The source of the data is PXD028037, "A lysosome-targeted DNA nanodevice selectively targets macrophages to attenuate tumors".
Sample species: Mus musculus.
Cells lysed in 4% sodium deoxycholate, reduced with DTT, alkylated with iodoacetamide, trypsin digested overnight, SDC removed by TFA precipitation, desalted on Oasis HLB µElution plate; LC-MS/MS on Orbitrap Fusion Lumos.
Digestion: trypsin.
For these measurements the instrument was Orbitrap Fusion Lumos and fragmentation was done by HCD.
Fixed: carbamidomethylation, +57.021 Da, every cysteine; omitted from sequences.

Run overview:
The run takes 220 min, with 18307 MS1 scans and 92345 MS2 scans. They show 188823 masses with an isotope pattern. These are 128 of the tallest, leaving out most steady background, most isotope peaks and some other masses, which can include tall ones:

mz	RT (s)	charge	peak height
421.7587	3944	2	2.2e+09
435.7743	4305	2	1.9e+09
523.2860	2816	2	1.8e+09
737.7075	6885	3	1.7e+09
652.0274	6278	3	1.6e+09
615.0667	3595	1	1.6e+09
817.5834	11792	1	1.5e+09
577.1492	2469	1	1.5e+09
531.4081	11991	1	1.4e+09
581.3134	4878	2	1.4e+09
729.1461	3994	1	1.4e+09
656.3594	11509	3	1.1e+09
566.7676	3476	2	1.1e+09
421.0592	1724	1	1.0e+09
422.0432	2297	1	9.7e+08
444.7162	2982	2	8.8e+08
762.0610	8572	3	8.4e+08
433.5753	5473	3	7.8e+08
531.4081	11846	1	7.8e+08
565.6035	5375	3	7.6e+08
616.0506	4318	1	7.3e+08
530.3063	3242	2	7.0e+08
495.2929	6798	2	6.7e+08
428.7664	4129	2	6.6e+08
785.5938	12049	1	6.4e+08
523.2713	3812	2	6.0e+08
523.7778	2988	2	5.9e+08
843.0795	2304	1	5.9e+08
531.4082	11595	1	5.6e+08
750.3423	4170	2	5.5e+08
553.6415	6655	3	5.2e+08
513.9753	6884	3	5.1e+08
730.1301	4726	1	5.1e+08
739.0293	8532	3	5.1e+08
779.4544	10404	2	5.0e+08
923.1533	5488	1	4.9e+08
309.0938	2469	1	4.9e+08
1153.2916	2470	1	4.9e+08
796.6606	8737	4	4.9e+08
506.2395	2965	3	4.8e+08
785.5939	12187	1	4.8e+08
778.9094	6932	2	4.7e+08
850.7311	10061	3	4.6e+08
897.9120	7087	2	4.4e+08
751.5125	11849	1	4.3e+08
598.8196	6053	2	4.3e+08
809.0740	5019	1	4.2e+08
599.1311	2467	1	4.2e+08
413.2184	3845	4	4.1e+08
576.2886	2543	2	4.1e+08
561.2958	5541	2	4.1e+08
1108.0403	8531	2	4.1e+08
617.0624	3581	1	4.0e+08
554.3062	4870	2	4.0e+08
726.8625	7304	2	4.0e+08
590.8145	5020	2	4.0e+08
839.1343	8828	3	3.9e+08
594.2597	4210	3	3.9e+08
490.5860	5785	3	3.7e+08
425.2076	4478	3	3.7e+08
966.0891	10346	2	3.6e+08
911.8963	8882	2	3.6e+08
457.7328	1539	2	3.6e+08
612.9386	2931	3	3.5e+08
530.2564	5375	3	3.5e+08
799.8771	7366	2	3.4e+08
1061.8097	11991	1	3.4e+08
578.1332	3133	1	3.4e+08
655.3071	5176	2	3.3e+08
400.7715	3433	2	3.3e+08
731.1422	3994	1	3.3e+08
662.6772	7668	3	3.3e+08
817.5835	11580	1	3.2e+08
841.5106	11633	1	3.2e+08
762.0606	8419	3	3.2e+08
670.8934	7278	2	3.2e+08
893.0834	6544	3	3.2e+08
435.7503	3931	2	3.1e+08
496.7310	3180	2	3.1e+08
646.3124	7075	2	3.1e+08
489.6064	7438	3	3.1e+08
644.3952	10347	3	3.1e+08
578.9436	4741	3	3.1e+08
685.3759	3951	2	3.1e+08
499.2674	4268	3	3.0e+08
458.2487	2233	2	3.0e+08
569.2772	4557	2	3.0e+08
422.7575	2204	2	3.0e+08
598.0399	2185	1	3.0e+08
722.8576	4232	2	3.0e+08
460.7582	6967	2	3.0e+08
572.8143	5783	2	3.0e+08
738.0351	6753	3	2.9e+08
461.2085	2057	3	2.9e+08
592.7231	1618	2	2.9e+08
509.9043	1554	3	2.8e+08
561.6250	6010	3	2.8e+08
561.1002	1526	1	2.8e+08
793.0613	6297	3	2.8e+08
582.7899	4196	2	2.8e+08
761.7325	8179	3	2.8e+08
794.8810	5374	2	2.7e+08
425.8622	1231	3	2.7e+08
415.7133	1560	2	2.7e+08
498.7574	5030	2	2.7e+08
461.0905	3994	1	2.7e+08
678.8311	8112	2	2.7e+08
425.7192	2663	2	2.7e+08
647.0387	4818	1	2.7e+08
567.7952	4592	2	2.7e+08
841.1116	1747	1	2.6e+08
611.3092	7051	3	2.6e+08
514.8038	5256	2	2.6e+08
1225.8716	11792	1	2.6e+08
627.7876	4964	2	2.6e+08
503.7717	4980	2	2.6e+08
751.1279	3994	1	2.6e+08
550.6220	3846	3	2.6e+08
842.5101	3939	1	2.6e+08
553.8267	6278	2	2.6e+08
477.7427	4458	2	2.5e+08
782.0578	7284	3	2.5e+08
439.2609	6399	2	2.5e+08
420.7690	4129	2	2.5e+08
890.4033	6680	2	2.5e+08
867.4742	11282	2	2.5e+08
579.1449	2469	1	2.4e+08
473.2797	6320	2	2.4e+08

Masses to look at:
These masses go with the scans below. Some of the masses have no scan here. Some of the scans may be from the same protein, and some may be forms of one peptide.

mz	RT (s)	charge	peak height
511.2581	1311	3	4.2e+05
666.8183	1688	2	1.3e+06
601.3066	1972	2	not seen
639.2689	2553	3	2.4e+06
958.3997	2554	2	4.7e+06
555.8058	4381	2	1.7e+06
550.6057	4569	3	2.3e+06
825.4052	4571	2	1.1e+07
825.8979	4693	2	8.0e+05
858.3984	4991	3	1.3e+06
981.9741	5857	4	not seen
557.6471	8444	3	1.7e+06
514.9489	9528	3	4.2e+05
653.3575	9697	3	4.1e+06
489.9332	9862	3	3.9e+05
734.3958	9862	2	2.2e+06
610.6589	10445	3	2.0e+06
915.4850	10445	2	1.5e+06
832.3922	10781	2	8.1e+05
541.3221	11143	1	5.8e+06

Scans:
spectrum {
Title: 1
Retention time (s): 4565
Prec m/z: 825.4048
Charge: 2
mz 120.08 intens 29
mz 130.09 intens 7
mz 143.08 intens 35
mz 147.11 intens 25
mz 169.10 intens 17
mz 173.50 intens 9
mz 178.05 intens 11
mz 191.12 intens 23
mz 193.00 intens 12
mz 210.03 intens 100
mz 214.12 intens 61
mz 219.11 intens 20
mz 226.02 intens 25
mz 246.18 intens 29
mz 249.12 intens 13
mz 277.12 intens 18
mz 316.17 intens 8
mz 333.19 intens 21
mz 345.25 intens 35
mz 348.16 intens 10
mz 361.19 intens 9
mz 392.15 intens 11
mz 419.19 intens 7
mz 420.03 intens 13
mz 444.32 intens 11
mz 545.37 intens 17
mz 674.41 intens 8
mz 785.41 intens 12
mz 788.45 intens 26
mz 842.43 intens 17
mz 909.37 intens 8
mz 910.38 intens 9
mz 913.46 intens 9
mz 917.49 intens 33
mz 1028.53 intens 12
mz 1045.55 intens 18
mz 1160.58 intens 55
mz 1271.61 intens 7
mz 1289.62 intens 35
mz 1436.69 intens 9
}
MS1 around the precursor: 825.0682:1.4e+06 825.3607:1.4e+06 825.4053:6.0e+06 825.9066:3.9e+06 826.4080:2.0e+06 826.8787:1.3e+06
Assignment: AAAFEDQENETVVVK
Assignment confidence: 99%
Close rivals: none
Protein: Talin-1 (Tln1, P26039)
Peak identities:
- 120.08: imm F
- 130.09: y1-NH3+
- 143.08: b2+
- 147.11: y1+
- 191.12: AF-CO internal
- 214.12: b3+
- 219.11: AF internal
- 246.18: y2+
- 249.12: FE-CO internal
- 277.12: FE internal
- 333.19: a4+
- 345.25: y3+
- 348.16: AFE internal
- 361.19: b4+
- 392.15: FED internal
- 419.19: AAFE internal
- 444.32: y4+
- 545.37: y5+
- 674.41: y6+
- 788.45: y7+
- 917.49: y8+
- 1028.53: y9-NH3+
- 1045.55: y9+
- 1160.58: y10+
- 1271.61: y11-H2O+
- 1289.62: y11+
- 1436.69: y12+

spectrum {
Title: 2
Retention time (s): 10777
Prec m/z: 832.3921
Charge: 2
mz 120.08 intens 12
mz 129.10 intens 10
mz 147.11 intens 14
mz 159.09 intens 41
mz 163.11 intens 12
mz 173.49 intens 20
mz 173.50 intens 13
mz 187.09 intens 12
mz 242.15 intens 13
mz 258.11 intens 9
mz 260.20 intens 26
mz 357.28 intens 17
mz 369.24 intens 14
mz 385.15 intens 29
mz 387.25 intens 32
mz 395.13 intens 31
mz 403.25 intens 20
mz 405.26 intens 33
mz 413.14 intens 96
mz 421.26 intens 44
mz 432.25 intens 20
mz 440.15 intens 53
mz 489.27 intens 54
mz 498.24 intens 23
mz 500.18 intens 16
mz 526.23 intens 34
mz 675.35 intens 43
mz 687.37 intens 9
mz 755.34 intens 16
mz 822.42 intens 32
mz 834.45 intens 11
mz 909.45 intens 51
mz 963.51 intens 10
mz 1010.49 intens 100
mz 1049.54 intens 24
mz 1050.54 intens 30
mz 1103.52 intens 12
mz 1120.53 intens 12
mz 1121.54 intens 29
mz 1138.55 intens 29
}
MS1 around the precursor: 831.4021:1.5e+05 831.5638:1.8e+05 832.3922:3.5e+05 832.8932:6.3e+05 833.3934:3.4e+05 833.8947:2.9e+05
Assignment: (pyro)-QDWLQTSFWGGDLK
Assignment confidence: 99%
Close rivals: none
Protein: Dipeptidyl peptidase 2 (Dpp7, Q9ET22)
Peak identities:
- 120.08: imm F
- 129.10: y1-H2O+
- 147.11: y1+
- 159.09: imm W
- 242.15: LQ internal
- 260.20: y2+
- 385.15: a3+
- 395.13: b3-H2O+
- 413.14: b3+
- 432.25: y4+
- 489.27: y5+
- 498.24: a4+
- 526.23: b4+
- 675.35: y6+
- 755.34: b6+
- 822.42: y7+
- 909.45: y8+
- 1010.49: y9+
- 1120.53: y10-H2O+
- 1121.54: y10-NH3+
- 1138.55: y10+

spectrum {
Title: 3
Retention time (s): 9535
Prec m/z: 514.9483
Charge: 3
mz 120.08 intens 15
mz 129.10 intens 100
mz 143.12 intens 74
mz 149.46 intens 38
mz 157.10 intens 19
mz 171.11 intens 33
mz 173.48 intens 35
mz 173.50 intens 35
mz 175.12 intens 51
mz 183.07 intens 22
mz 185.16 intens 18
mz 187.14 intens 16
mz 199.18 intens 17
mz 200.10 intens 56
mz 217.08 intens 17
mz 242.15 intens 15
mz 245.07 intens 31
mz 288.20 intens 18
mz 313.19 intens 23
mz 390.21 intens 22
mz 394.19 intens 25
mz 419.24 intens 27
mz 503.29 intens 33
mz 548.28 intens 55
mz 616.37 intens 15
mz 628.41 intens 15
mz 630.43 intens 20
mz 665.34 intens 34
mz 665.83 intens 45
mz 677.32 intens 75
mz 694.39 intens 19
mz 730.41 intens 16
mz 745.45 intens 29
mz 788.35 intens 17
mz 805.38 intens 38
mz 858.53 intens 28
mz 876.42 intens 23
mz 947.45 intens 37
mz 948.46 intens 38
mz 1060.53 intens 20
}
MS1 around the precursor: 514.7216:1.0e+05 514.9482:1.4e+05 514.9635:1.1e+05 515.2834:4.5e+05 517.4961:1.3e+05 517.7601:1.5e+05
Assignment: GIAQIIAAQEEMLR
Assignment confidence: 99%
Close rivals: none
Protein: Talin-1 (Tln1, P26039)
Peak identities:
- 143.12: a2+
- 171.11: b2+
- 175.12: y1+
- 200.10: AQ internal
- 242.15: b3+
- 288.20: y2+
- 313.19: IAQ internal
- 394.19: y6-H2O++
- 419.24: y3+
- 548.28: y4+
- 677.32: y5+
- 788.35: y6-NH3+
- 805.38: y6+
- 876.42: y7+
- 947.45: y8+
- 948.46: y8+ iso1
- 1060.53: y9+

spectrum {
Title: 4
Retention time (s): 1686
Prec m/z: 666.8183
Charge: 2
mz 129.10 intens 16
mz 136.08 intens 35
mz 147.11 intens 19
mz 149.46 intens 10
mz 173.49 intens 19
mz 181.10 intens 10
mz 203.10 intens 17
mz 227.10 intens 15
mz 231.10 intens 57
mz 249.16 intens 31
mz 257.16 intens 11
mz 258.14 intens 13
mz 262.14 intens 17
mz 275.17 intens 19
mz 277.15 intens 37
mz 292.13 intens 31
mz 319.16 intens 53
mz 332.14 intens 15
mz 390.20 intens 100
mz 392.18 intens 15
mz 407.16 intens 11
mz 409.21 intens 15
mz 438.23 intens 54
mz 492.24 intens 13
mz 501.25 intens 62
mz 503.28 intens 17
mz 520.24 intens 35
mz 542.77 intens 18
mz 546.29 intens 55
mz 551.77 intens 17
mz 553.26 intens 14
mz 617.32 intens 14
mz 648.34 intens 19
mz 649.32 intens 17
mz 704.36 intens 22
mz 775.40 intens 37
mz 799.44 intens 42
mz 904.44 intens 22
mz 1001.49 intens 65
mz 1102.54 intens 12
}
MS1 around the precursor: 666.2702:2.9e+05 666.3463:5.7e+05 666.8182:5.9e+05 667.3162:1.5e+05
Assignment: TETPEASAPGTSGK
Assignment confidence: 99%
Close rivals: none
Protein: Ribosomal L1 domain-containing protein 1 (Rsl1d1, Q8BVY0)
Peak identities:
- 129.10: y1-H2O+
- 147.11: y1+
- 203.10: a2+
- 227.10: PE internal
- 231.10: b2+
- 332.14: b3+
- 492.24: y11-H2O++
- 501.25: y11++
- 542.77: y12-H2O++
- 546.29: y6+
- 551.77: y12++
- 553.26: PEASAP internal
- 617.32: y7+
- 704.36: y8+
- 775.40: y9+
- 904.44: y10+
- 1001.49: y11+
- 1102.54: y12+

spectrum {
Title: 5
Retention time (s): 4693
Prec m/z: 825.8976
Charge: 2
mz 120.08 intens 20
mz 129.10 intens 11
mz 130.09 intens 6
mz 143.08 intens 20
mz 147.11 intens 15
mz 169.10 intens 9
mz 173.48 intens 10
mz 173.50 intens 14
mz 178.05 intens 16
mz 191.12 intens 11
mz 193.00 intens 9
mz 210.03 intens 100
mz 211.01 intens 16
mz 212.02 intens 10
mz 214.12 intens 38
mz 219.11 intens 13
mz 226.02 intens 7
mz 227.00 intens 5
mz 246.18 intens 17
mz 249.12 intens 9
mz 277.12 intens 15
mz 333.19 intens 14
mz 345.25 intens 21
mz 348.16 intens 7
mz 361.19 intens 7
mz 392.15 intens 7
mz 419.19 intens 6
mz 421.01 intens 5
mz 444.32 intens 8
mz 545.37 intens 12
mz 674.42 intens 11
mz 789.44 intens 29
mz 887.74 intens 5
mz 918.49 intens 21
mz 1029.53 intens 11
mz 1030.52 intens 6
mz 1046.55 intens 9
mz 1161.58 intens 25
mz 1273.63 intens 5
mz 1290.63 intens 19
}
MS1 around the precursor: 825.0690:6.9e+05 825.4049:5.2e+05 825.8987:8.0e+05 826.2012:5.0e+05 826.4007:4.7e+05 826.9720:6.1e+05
Relative to scan 1, the neutral mass is about 0.99 Da heavier. The peaks in common include that scan's b3+, b4+, y1+, y2+, y3+, y4+, y5+ and y6+. Moved by the same mass: scan 1's y7+ to 789.44, y8+ to 918.49, y9+ to 1046.55, y10+ to 1161.58, y11+ to 1290.63.
Assignment: AAAFEDQEN(deam)ETVVVK
Assignment confidence: 99%
Close rivals: none
Protein: Talin-1 (Tln1, P26039)
Peak identities:
- 120.08: imm F
- 130.09: y1-NH3+
- 143.08: b2+
- 147.11: y1+
- 191.12: AF-CO internal
- 214.12: b3+
- 219.11: AF internal
- 246.18: y2+
- 249.12: FE-CO internal
- 277.12: FE internal
- 333.19: a4+
- 345.25: y3+
- 348.16: AFE internal
- 361.19: b4+
- 392.15: FED internal
- 419.19: AAFE internal
- 444.32: y4+
- 545.37: y5+
- 674.42: y6+
- 789.44: y7+
- 918.49: y8+
- 1029.53: y9-NH3+
- 1046.55: y9+
- 1161.58: y10+
- 1290.63: y11+

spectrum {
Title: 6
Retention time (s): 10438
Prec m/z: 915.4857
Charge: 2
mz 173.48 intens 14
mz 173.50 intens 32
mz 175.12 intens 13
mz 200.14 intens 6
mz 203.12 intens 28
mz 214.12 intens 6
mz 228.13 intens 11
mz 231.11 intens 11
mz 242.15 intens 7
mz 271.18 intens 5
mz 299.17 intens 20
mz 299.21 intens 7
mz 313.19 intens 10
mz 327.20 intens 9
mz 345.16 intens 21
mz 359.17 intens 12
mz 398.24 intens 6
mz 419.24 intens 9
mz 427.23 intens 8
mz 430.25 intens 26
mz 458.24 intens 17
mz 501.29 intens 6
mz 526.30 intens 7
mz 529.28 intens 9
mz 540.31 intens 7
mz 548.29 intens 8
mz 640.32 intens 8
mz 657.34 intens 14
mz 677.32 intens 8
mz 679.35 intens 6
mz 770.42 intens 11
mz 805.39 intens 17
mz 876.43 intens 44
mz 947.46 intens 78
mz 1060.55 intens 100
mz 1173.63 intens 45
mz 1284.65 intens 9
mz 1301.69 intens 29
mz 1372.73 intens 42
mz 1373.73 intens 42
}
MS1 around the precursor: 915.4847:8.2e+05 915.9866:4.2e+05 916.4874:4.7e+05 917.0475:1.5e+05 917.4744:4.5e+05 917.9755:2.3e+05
Against scan 3, this peptide measures about 287.13 Da heavier. Recurring here: scan 3's y1+, y3+, y4+, y5+, y6+, y7+, y8+ and y9+. Shifted by that mass: that scan's b2+ to 458.24 (b5+ here), b3+ to 529.28 (b6+ here).
Assignment: MVGGIAQIIAAQEEMLR
Assignment confidence: 99%
Close rivals: none
Protein: Talin-1 (Tln1, P26039)
Peak identities:
- 175.12: y1+
- 203.12: a2+
- 214.12: VGG internal
- 228.13: GGI internal
- 231.11: b2+
- 242.15: QI internal
- 271.18: y2-NH3+
- 299.17: GGIA internal
- 313.19: IAQ internal
- 327.20: VGGI internal
- 345.16: b4+
- 419.24: y3+
- 430.25: a5+
- 458.24: b5+
- 501.29: a6+
- 529.28: b6+
- 548.29: y4+
- 640.32: b7-NH3+
- 657.34: b7+
- 677.32: y5+
- 770.42: b8+
- 805.39: y6+
- 876.43: y7+
- 947.46: y8+
- 1060.55: y9+
- 1173.63: y10+
- 1284.65: y11-NH3+
- 1301.69: y11+
- 1372.73: y12+
- 1373.73: y12+ iso1

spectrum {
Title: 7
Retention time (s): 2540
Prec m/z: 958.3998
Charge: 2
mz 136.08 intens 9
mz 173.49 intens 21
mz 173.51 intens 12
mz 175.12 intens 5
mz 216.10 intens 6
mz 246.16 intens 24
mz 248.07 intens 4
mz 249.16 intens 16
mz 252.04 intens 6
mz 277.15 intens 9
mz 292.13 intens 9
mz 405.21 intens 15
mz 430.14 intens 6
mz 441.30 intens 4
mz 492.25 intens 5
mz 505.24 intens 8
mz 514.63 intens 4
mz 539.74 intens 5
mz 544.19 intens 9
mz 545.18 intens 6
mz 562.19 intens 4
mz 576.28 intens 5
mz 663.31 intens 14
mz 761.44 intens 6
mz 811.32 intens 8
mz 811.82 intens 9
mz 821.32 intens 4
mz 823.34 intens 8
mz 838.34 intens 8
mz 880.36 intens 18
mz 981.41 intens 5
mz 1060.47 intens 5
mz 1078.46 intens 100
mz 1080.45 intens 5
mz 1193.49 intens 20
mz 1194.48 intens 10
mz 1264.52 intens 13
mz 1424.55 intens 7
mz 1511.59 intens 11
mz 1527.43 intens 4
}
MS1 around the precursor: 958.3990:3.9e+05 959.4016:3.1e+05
Assignment: LYQSCADPTGCGTGSDAR
Assignment confidence: 99%
Close rivals: none
Protein: Dipeptidyl peptidase 2 (Dpp7, Q9ET22)
Peak identities:
- 136.08: imm Y
- 175.12: y1+
- 216.10: QS internal
- 246.16: y2+
- 248.07: SC internal
- 249.16: a2+
- 277.15: b2+
- 292.13: YQ internal
- 405.21: b3+
- 492.25: b4+
- 505.24: y5+
- 539.74: y11++
- 663.31: y7+
- 811.32: y16-H2O++
- 811.82: y16-NH3++
- 821.32: b7-NH3+
- 823.34: y8+
- 838.34: b7+
- 880.36: y9+
- 981.41: y10+
- 1078.46: y11+
- 1193.49: y12+
- 1264.52: y13+
- 1424.55: y14+
- 1511.59: y15+

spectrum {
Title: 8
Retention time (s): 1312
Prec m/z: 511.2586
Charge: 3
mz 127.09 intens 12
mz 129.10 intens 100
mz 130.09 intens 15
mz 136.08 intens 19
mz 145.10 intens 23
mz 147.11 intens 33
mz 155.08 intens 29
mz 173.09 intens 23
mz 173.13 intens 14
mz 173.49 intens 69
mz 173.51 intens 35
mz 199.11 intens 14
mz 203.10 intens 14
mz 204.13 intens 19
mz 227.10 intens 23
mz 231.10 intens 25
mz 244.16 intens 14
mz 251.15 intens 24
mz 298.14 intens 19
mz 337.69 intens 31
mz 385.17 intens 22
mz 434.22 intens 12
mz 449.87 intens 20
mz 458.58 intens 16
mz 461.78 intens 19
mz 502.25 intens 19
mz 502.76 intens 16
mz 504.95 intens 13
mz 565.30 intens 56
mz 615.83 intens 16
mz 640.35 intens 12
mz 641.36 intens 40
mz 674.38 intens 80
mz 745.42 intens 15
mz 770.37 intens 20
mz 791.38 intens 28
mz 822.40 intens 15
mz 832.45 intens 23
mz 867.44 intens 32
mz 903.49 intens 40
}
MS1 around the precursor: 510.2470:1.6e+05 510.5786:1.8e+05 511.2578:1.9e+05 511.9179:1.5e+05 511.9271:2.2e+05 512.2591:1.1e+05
Compared with scan 4, this peptide measures about 199.13 Da heavier. Recurring here: that scan's y1+. Shifted by that mass: that scan's y6+ to 745.42 (y8+ here), y8+ to 903.49 (y10+ here).
Assignment: ATETPEASAPGTSGKK
Assignment confidence: 99%
Close rivals: none
Protein: Ribosomal L1 domain-containing protein 1 (Rsl1d1, Q8BVY0)
Peak identities:
- 129.10: y1-H2O+
- 130.09: y1-NH3+
- 145.10: a2+
- 147.11: y1+
- 155.08: b2-H2O+
- 173.09: b2+
- 298.14: PEA internal
- 337.69: y7++
- 385.17: b4-H2O+
- 565.30: y12++
- 615.83: y13++
- 674.38: y7+
- 745.42: y8+
- 832.45: y9+
- 903.49: y10+

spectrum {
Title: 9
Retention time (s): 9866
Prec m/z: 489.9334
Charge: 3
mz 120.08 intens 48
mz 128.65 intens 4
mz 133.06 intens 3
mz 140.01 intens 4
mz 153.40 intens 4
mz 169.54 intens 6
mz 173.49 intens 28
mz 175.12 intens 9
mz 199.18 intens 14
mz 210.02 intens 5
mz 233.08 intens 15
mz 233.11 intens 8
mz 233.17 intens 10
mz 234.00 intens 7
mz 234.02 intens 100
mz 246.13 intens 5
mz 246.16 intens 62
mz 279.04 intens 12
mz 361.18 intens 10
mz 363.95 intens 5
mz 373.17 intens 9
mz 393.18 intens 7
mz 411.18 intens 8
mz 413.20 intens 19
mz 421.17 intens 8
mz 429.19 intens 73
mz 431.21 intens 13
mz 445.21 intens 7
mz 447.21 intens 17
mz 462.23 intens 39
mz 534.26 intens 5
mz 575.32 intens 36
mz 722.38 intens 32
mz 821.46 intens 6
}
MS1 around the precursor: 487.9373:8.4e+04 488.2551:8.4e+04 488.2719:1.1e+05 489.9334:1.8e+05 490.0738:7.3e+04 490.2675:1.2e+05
Assignment: LLGSFEVFITDAR
Assignment confidence: 99%
Close rivals: none
Protein: Ribosomal L1 domain-containing protein 1 (Rsl1d1, Q8BVY0)
Peak identities:
- 120.08: imm F
- 175.12: y1+
- 199.18: a2+
- 246.16: y2+
- 361.18: y3+
- 421.17: GSFE internal
- 445.21: y4-NH3+
- 462.23: y4+
- 575.32: y5+
- 722.38: y6+
- 821.46: y7+

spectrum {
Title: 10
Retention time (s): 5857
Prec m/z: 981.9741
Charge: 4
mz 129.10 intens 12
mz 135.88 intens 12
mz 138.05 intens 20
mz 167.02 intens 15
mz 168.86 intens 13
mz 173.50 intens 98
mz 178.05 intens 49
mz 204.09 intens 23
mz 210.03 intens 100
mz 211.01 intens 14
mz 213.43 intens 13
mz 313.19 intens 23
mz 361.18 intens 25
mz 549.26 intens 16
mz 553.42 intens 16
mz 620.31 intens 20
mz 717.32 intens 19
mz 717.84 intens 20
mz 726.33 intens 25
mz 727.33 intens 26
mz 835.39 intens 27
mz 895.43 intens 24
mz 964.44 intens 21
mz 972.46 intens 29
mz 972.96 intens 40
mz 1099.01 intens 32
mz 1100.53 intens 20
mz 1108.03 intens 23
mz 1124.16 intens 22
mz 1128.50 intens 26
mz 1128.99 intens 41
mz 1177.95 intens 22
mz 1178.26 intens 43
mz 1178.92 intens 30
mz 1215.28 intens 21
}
Assignment: KLNLAPAASTTSEASGPNPPTEPPSDLTNTENTASEASR picked at isotope +1
Assignment confidence: 55%
Close rivals: none
Protein: Death domain-associated protein 6 (Daxx, O35613), if the peptide is right
Peak identities:
- 361.18: y7++
- 549.26: y5+
- 620.31: y6+
- 835.39: y8+
- 964.44: y9+
- 1099.01: y21-NH3++
- 1108.03: b23-NH3++

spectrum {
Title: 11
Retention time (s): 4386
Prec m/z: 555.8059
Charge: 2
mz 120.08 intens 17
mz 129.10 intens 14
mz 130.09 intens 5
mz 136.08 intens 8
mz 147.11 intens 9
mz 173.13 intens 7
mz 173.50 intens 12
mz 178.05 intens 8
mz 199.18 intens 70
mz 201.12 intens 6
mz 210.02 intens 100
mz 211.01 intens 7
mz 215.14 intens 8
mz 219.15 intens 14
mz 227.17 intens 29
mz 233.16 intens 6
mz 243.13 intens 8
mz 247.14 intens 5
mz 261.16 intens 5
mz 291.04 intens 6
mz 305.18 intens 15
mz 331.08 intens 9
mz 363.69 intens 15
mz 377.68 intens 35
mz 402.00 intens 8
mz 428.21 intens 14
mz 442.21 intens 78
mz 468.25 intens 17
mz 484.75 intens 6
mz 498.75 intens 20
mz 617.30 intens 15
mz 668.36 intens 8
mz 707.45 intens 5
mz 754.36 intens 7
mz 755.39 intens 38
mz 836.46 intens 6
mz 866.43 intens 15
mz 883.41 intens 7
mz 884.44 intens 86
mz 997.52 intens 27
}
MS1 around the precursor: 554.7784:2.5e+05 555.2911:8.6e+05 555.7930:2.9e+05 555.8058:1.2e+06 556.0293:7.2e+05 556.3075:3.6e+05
Assignment: ILESSLYSAK
Assignment confidence: 99%
Close rivals: none
Protein: Integrin alpha-5 (Itga5, P11688)
Peak identities:
- 129.10: y1-H2O+
- 130.09: y1-NH3+
- 136.08: imm Y
- 147.11: y1+
- 199.18: a2+
- 201.12: y2-NH3+
- 215.14: LE-CO internal
- 227.17: b2+
- 243.13: LE internal
- 305.18: y3+
- 468.25: y4+
- 668.36: y6+
- 755.39: y7+
- 866.43: y8-H2O+
- 884.44: y8+
- 997.52: y9+

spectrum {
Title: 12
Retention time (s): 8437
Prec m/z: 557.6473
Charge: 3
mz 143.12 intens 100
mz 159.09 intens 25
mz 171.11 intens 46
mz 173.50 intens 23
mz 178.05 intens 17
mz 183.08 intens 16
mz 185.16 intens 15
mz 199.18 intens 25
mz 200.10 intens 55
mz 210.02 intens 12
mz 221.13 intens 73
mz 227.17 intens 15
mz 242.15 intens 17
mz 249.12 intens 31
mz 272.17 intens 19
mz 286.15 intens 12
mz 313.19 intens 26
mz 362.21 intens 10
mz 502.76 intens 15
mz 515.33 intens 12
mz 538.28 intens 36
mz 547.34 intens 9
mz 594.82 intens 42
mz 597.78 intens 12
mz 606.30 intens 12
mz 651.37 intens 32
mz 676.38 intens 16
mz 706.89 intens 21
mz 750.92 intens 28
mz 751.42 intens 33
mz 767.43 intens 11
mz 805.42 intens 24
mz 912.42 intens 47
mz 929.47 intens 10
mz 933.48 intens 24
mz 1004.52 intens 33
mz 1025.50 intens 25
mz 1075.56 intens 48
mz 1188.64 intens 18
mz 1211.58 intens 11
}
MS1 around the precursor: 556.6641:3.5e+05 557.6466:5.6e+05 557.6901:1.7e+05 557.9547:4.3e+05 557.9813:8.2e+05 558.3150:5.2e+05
Against scan 3, the neutral mass is about 128.10 Da heavier. Recurring here: that scan's b2+ and b3+. Shifted by that mass: scan 3's y3+ to 547.34 (y4+ here), y4+ to 676.38 (y5+ here), y5+ to 805.42 (y6+ here), y6+ to 933.48 (y7+ here), y7+ to 1004.52 (y8+ here).
Assignment: GIAQIIAAQEEMLRK
Assignment confidence: 99%
Close rivals: none
Protein: Talin-1 (Tln1, P26039)
Peak identities:
- 143.12: a2+
- 171.11: b2+
- 199.18: II-CO internal
- 200.10: AQ internal
- 227.17: II internal
- 242.15: b3+
- 313.19: IAQ internal
- 502.76: y8++
- 538.28: y9++
- 547.34: y4+
- 594.82: y10++
- 651.37: y11++
- 676.38: y5+
- 706.89: y12-NH3++
- 750.92: y13++
- 751.42: y13++ iso1
- 805.42: y6+
- 933.48: y7+
- 1004.52: y8+
- 1075.56: y9+
- 1188.64: y10+

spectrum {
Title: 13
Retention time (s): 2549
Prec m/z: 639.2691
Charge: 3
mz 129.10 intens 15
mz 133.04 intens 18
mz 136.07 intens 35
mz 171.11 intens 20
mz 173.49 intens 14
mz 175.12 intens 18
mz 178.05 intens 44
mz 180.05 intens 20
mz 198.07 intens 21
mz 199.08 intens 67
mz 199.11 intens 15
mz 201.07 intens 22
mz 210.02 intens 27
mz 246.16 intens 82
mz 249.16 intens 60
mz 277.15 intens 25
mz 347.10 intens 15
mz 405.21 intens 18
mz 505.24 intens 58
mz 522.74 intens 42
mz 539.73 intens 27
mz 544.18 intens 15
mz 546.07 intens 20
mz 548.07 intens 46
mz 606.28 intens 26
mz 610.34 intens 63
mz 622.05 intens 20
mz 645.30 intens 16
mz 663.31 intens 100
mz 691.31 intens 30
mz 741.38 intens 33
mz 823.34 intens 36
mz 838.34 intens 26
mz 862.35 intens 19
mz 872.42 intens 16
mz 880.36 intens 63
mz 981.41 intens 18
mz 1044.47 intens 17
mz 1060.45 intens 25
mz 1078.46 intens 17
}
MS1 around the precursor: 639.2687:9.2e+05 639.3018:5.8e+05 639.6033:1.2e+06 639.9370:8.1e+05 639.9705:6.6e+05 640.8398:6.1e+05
Same neutral mass as scan 7, at another charge and at about the same time. Recurring here: that scan's y2+, y5+, y7+, y8+, y9+, y10+, y11+ and y11++.
Assignment: LYQSCADPTGCGTGSDAR
Assignment confidence: 99%
Close rivals: none
Protein: Dipeptidyl peptidase 2 (Dpp7, Q9ET22)
Peak identities:
- 133.04: imm C(cam)
- 136.07: imm Y
- 171.11: PT-CO internal
- 175.12: y1+
- 199.11: PT internal
- 246.16: y2+
- 249.16: a2+
- 277.15: b2+
- 347.10: CAD internal
- 405.21: b3+
- 505.24: y5+
- 539.73: y11++
- 606.28: y6+
- 645.30: y7-H2O+
- 663.31: y7+
- 823.34: y8+
- 838.34: b7+
- 862.35: y9-H2O+
- 880.36: y9+
- 981.41: y10+
- 1060.45: y11-H2O+
- 1078.46: y11+
Another precursor seems to contribute: SGVYKHEAGDMMGGHAIR, charge 3, m/z 639.30; its peaks: y6+ 610.34, y7+ 741.38, y8+ 872.42, b10+ 1044.47

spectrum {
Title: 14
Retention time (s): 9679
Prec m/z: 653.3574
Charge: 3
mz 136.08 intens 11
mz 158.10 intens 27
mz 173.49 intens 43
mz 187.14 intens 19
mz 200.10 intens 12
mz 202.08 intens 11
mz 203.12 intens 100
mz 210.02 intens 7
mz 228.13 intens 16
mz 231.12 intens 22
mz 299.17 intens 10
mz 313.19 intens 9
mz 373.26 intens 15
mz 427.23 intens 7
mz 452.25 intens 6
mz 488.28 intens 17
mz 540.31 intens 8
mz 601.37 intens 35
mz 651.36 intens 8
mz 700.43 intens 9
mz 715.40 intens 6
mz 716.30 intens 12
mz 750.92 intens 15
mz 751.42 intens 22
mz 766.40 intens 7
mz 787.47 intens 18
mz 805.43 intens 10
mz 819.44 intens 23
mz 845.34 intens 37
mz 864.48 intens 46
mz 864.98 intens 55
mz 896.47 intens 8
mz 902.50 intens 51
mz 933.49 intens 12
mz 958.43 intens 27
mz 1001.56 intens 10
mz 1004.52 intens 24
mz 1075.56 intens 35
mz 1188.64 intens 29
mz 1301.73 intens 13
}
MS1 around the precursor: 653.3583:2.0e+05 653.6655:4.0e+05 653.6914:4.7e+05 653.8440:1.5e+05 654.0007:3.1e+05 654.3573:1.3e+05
Relative to scan 6, this peptide measures about 128.09 Da heavier. Shared peaks include scan 6's b2+. Moved by the same mass: that scan's y5+ to 805.43 (y6+ here), y6+ to 933.49 (y7+ here), y7+ to 1004.52 (y8+ here), y8+ to 1075.56 (y9+ here), y9+ to 1188.64 (y10+ here).
Assignment: MVGGIAQIIAAQEEMLRK
Assignment confidence: 99%
Close rivals: none
Protein: Talin-1 (Tln1, P26039)
Peak identities:
- 203.12: a2+
- 228.13: GGI internal
- 231.12: b2+
- 299.17: GGIA internal
- 313.19: IAQ internal
- 651.36: y11++
- 715.40: y12++
- 750.92: y13++
- 751.42: y13++ iso1
- 805.43: y6+
- 864.48: y16++
- 864.98: y16++ iso1
- 933.49: y7+
- 1004.52: y8+
- 1075.56: y9+
- 1188.64: y10+
- 1301.73: y11+
Another precursor seems to contribute: GHYTEGAELVDSVLDVVR, charge 3, m/z 653.67; its peaks: y3+ 373.26, y4+ 488.28, y5+ 601.37, y6+ 700.43, b7+ 716.30, y7+ 787.47, b8+ 845.34, y8+ 902.50, b9+ 958.43, y9+ 1001.56

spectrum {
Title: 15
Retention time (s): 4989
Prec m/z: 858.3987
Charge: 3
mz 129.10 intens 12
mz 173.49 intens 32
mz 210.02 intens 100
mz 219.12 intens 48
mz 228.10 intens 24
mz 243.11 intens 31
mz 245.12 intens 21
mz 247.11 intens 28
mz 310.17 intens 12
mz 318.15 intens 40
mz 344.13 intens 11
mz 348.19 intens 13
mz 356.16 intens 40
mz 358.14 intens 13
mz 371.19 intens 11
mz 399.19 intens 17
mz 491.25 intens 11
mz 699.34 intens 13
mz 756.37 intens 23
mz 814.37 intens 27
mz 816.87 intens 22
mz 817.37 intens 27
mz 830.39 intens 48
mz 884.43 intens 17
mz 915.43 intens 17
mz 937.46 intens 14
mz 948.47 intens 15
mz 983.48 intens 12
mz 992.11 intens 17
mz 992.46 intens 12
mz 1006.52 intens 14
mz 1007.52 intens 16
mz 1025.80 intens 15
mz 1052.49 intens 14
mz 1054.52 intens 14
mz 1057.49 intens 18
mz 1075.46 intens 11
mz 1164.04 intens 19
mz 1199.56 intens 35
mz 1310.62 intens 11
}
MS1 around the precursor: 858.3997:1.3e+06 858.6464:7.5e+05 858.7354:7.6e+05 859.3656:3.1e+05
Assignment: M(ox)VAAATN(deam)NLCEAANAAVQGHASQEK
Assignment confidence: 40%
Close rivals: M(ox)VAAATNN(deam)LCEAANAAVQGHASQEK (40%)
Protein: Talin-1 (Tln1, P26039), if the peptide is right
Peak identities for the leading candidate:
- 129.10: y1-H2O+
- 219.12: a2+
- 247.11: b2+
- 318.15: b3+
- 491.25: y4+
- 699.34: y6+
- 756.37: y7+
- 884.43: y8+
- 983.48: y9+
- 1054.52: y10+
- 1057.49: y20++
- 1164.04: y23++
- 1310.62: y13+

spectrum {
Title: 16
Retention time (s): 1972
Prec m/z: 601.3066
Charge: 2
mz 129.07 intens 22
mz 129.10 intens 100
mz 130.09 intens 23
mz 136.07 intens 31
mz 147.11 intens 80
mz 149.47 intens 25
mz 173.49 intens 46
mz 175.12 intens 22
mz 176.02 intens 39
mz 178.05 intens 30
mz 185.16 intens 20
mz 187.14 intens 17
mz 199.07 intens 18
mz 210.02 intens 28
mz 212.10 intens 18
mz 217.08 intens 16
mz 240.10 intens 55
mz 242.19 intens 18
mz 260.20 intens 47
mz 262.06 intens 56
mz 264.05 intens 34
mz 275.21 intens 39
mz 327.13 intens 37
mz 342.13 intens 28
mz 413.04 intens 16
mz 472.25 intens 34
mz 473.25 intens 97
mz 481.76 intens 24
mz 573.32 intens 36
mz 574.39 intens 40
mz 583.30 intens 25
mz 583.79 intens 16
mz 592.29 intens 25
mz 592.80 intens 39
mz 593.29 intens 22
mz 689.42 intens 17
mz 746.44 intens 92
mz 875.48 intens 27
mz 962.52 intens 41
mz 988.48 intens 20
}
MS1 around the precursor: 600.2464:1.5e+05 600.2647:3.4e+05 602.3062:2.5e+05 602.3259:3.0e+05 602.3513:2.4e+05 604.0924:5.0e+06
Assignment: (pyro)-QQSEGDSVIKK
Assignment confidence: 99%
Close rivals: none
Protein: Thyroid hormone receptor interactor 11 (Trip11, B2RY51)
Peak identities:
- 129.10: y1-H2O+
- 130.09: y1-NH3+
- 147.11: y1+
- 199.07: SE-H2O internal
- 212.10: a2+
- 217.08: SE internal
- 240.10: b2+
- 242.19: IK internal
- 275.21: y2+
- 327.13: b3+
- 481.76: y9++
- 574.39: y5+
- 592.29: precursor-H2O++
- 592.80: precursor-NH3++
- 689.42: y6+
- 746.44: y7+
- 875.48: y8+
- 962.52: y9+

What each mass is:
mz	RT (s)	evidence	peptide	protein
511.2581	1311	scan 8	ATETPEASAPGTSGKK	Rsl1d1
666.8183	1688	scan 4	TETPEASAPGTSGK	Rsl1d1
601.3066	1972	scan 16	(pyro)-QQSEGDSVIKK	Trip11
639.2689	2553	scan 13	LYQSCADPTGCGTGSDAR	Dpp7
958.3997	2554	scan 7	LYQSCADPTGCGTGSDAR	Dpp7
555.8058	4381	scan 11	ILESSLYSAK	Itga5
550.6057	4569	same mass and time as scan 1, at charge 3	AAAFEDQENETVVVK	Tln1
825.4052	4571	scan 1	AAAFEDQENETVVVK	Tln1
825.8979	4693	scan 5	AAAFEDQEN(deam)ETVVVK	Tln1
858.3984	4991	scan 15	M(ox)VAAATN(deam)NLCEAANAAVQGHASQEK (only a guess)	Tln1, if the peptide is right
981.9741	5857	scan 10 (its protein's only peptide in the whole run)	KLNLAPAASTTSEASGPNPPTEPPSDLTNTENTASEASR picked at isotope +1 (uncertain)	Daxx, if the peptide is right (rests on one peptide)
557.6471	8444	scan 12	GIAQIIAAQEEMLRK	Tln1
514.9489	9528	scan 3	GIAQIIAAQEEMLR	Tln1
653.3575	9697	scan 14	MVGGIAQIIAAQEEMLRK	Tln1
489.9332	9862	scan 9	LLGSFEVFITDAR	Rsl1d1
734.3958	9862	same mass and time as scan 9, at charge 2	LLGSFEVFITDAR	Rsl1d1
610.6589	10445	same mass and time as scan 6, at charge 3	MVGGIAQIIAAQEEMLR	Tln1
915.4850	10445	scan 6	MVGGIAQIIAAQEEMLR	Tln1
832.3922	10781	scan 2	(pyro)-QDWLQTSFWGGDLK	Dpp7
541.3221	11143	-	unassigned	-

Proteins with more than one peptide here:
- Scans 1, 3, 5, 6, 12 and 14: 5 peptides of Talin-1 (Tln1, P26039). These scans cover residues 2477-2491 and 2494-2511 of its 2541 residues. Scan 15 may belong here too.
- Scans 2, 7 and 13: 2 peptides of Dipeptidyl peptidase 2 (Dpp7, Q9ET22). These scans cover residues 338-355 and 402-415 of its 506 residues.
- Scans 4, 8 and 9: 3 peptides of Ribosomal L1 domain-containing protein 1 (Rsl1d1, Q8BVY0). These scans cover residues 147-159 and 396-411 of its 452 residues.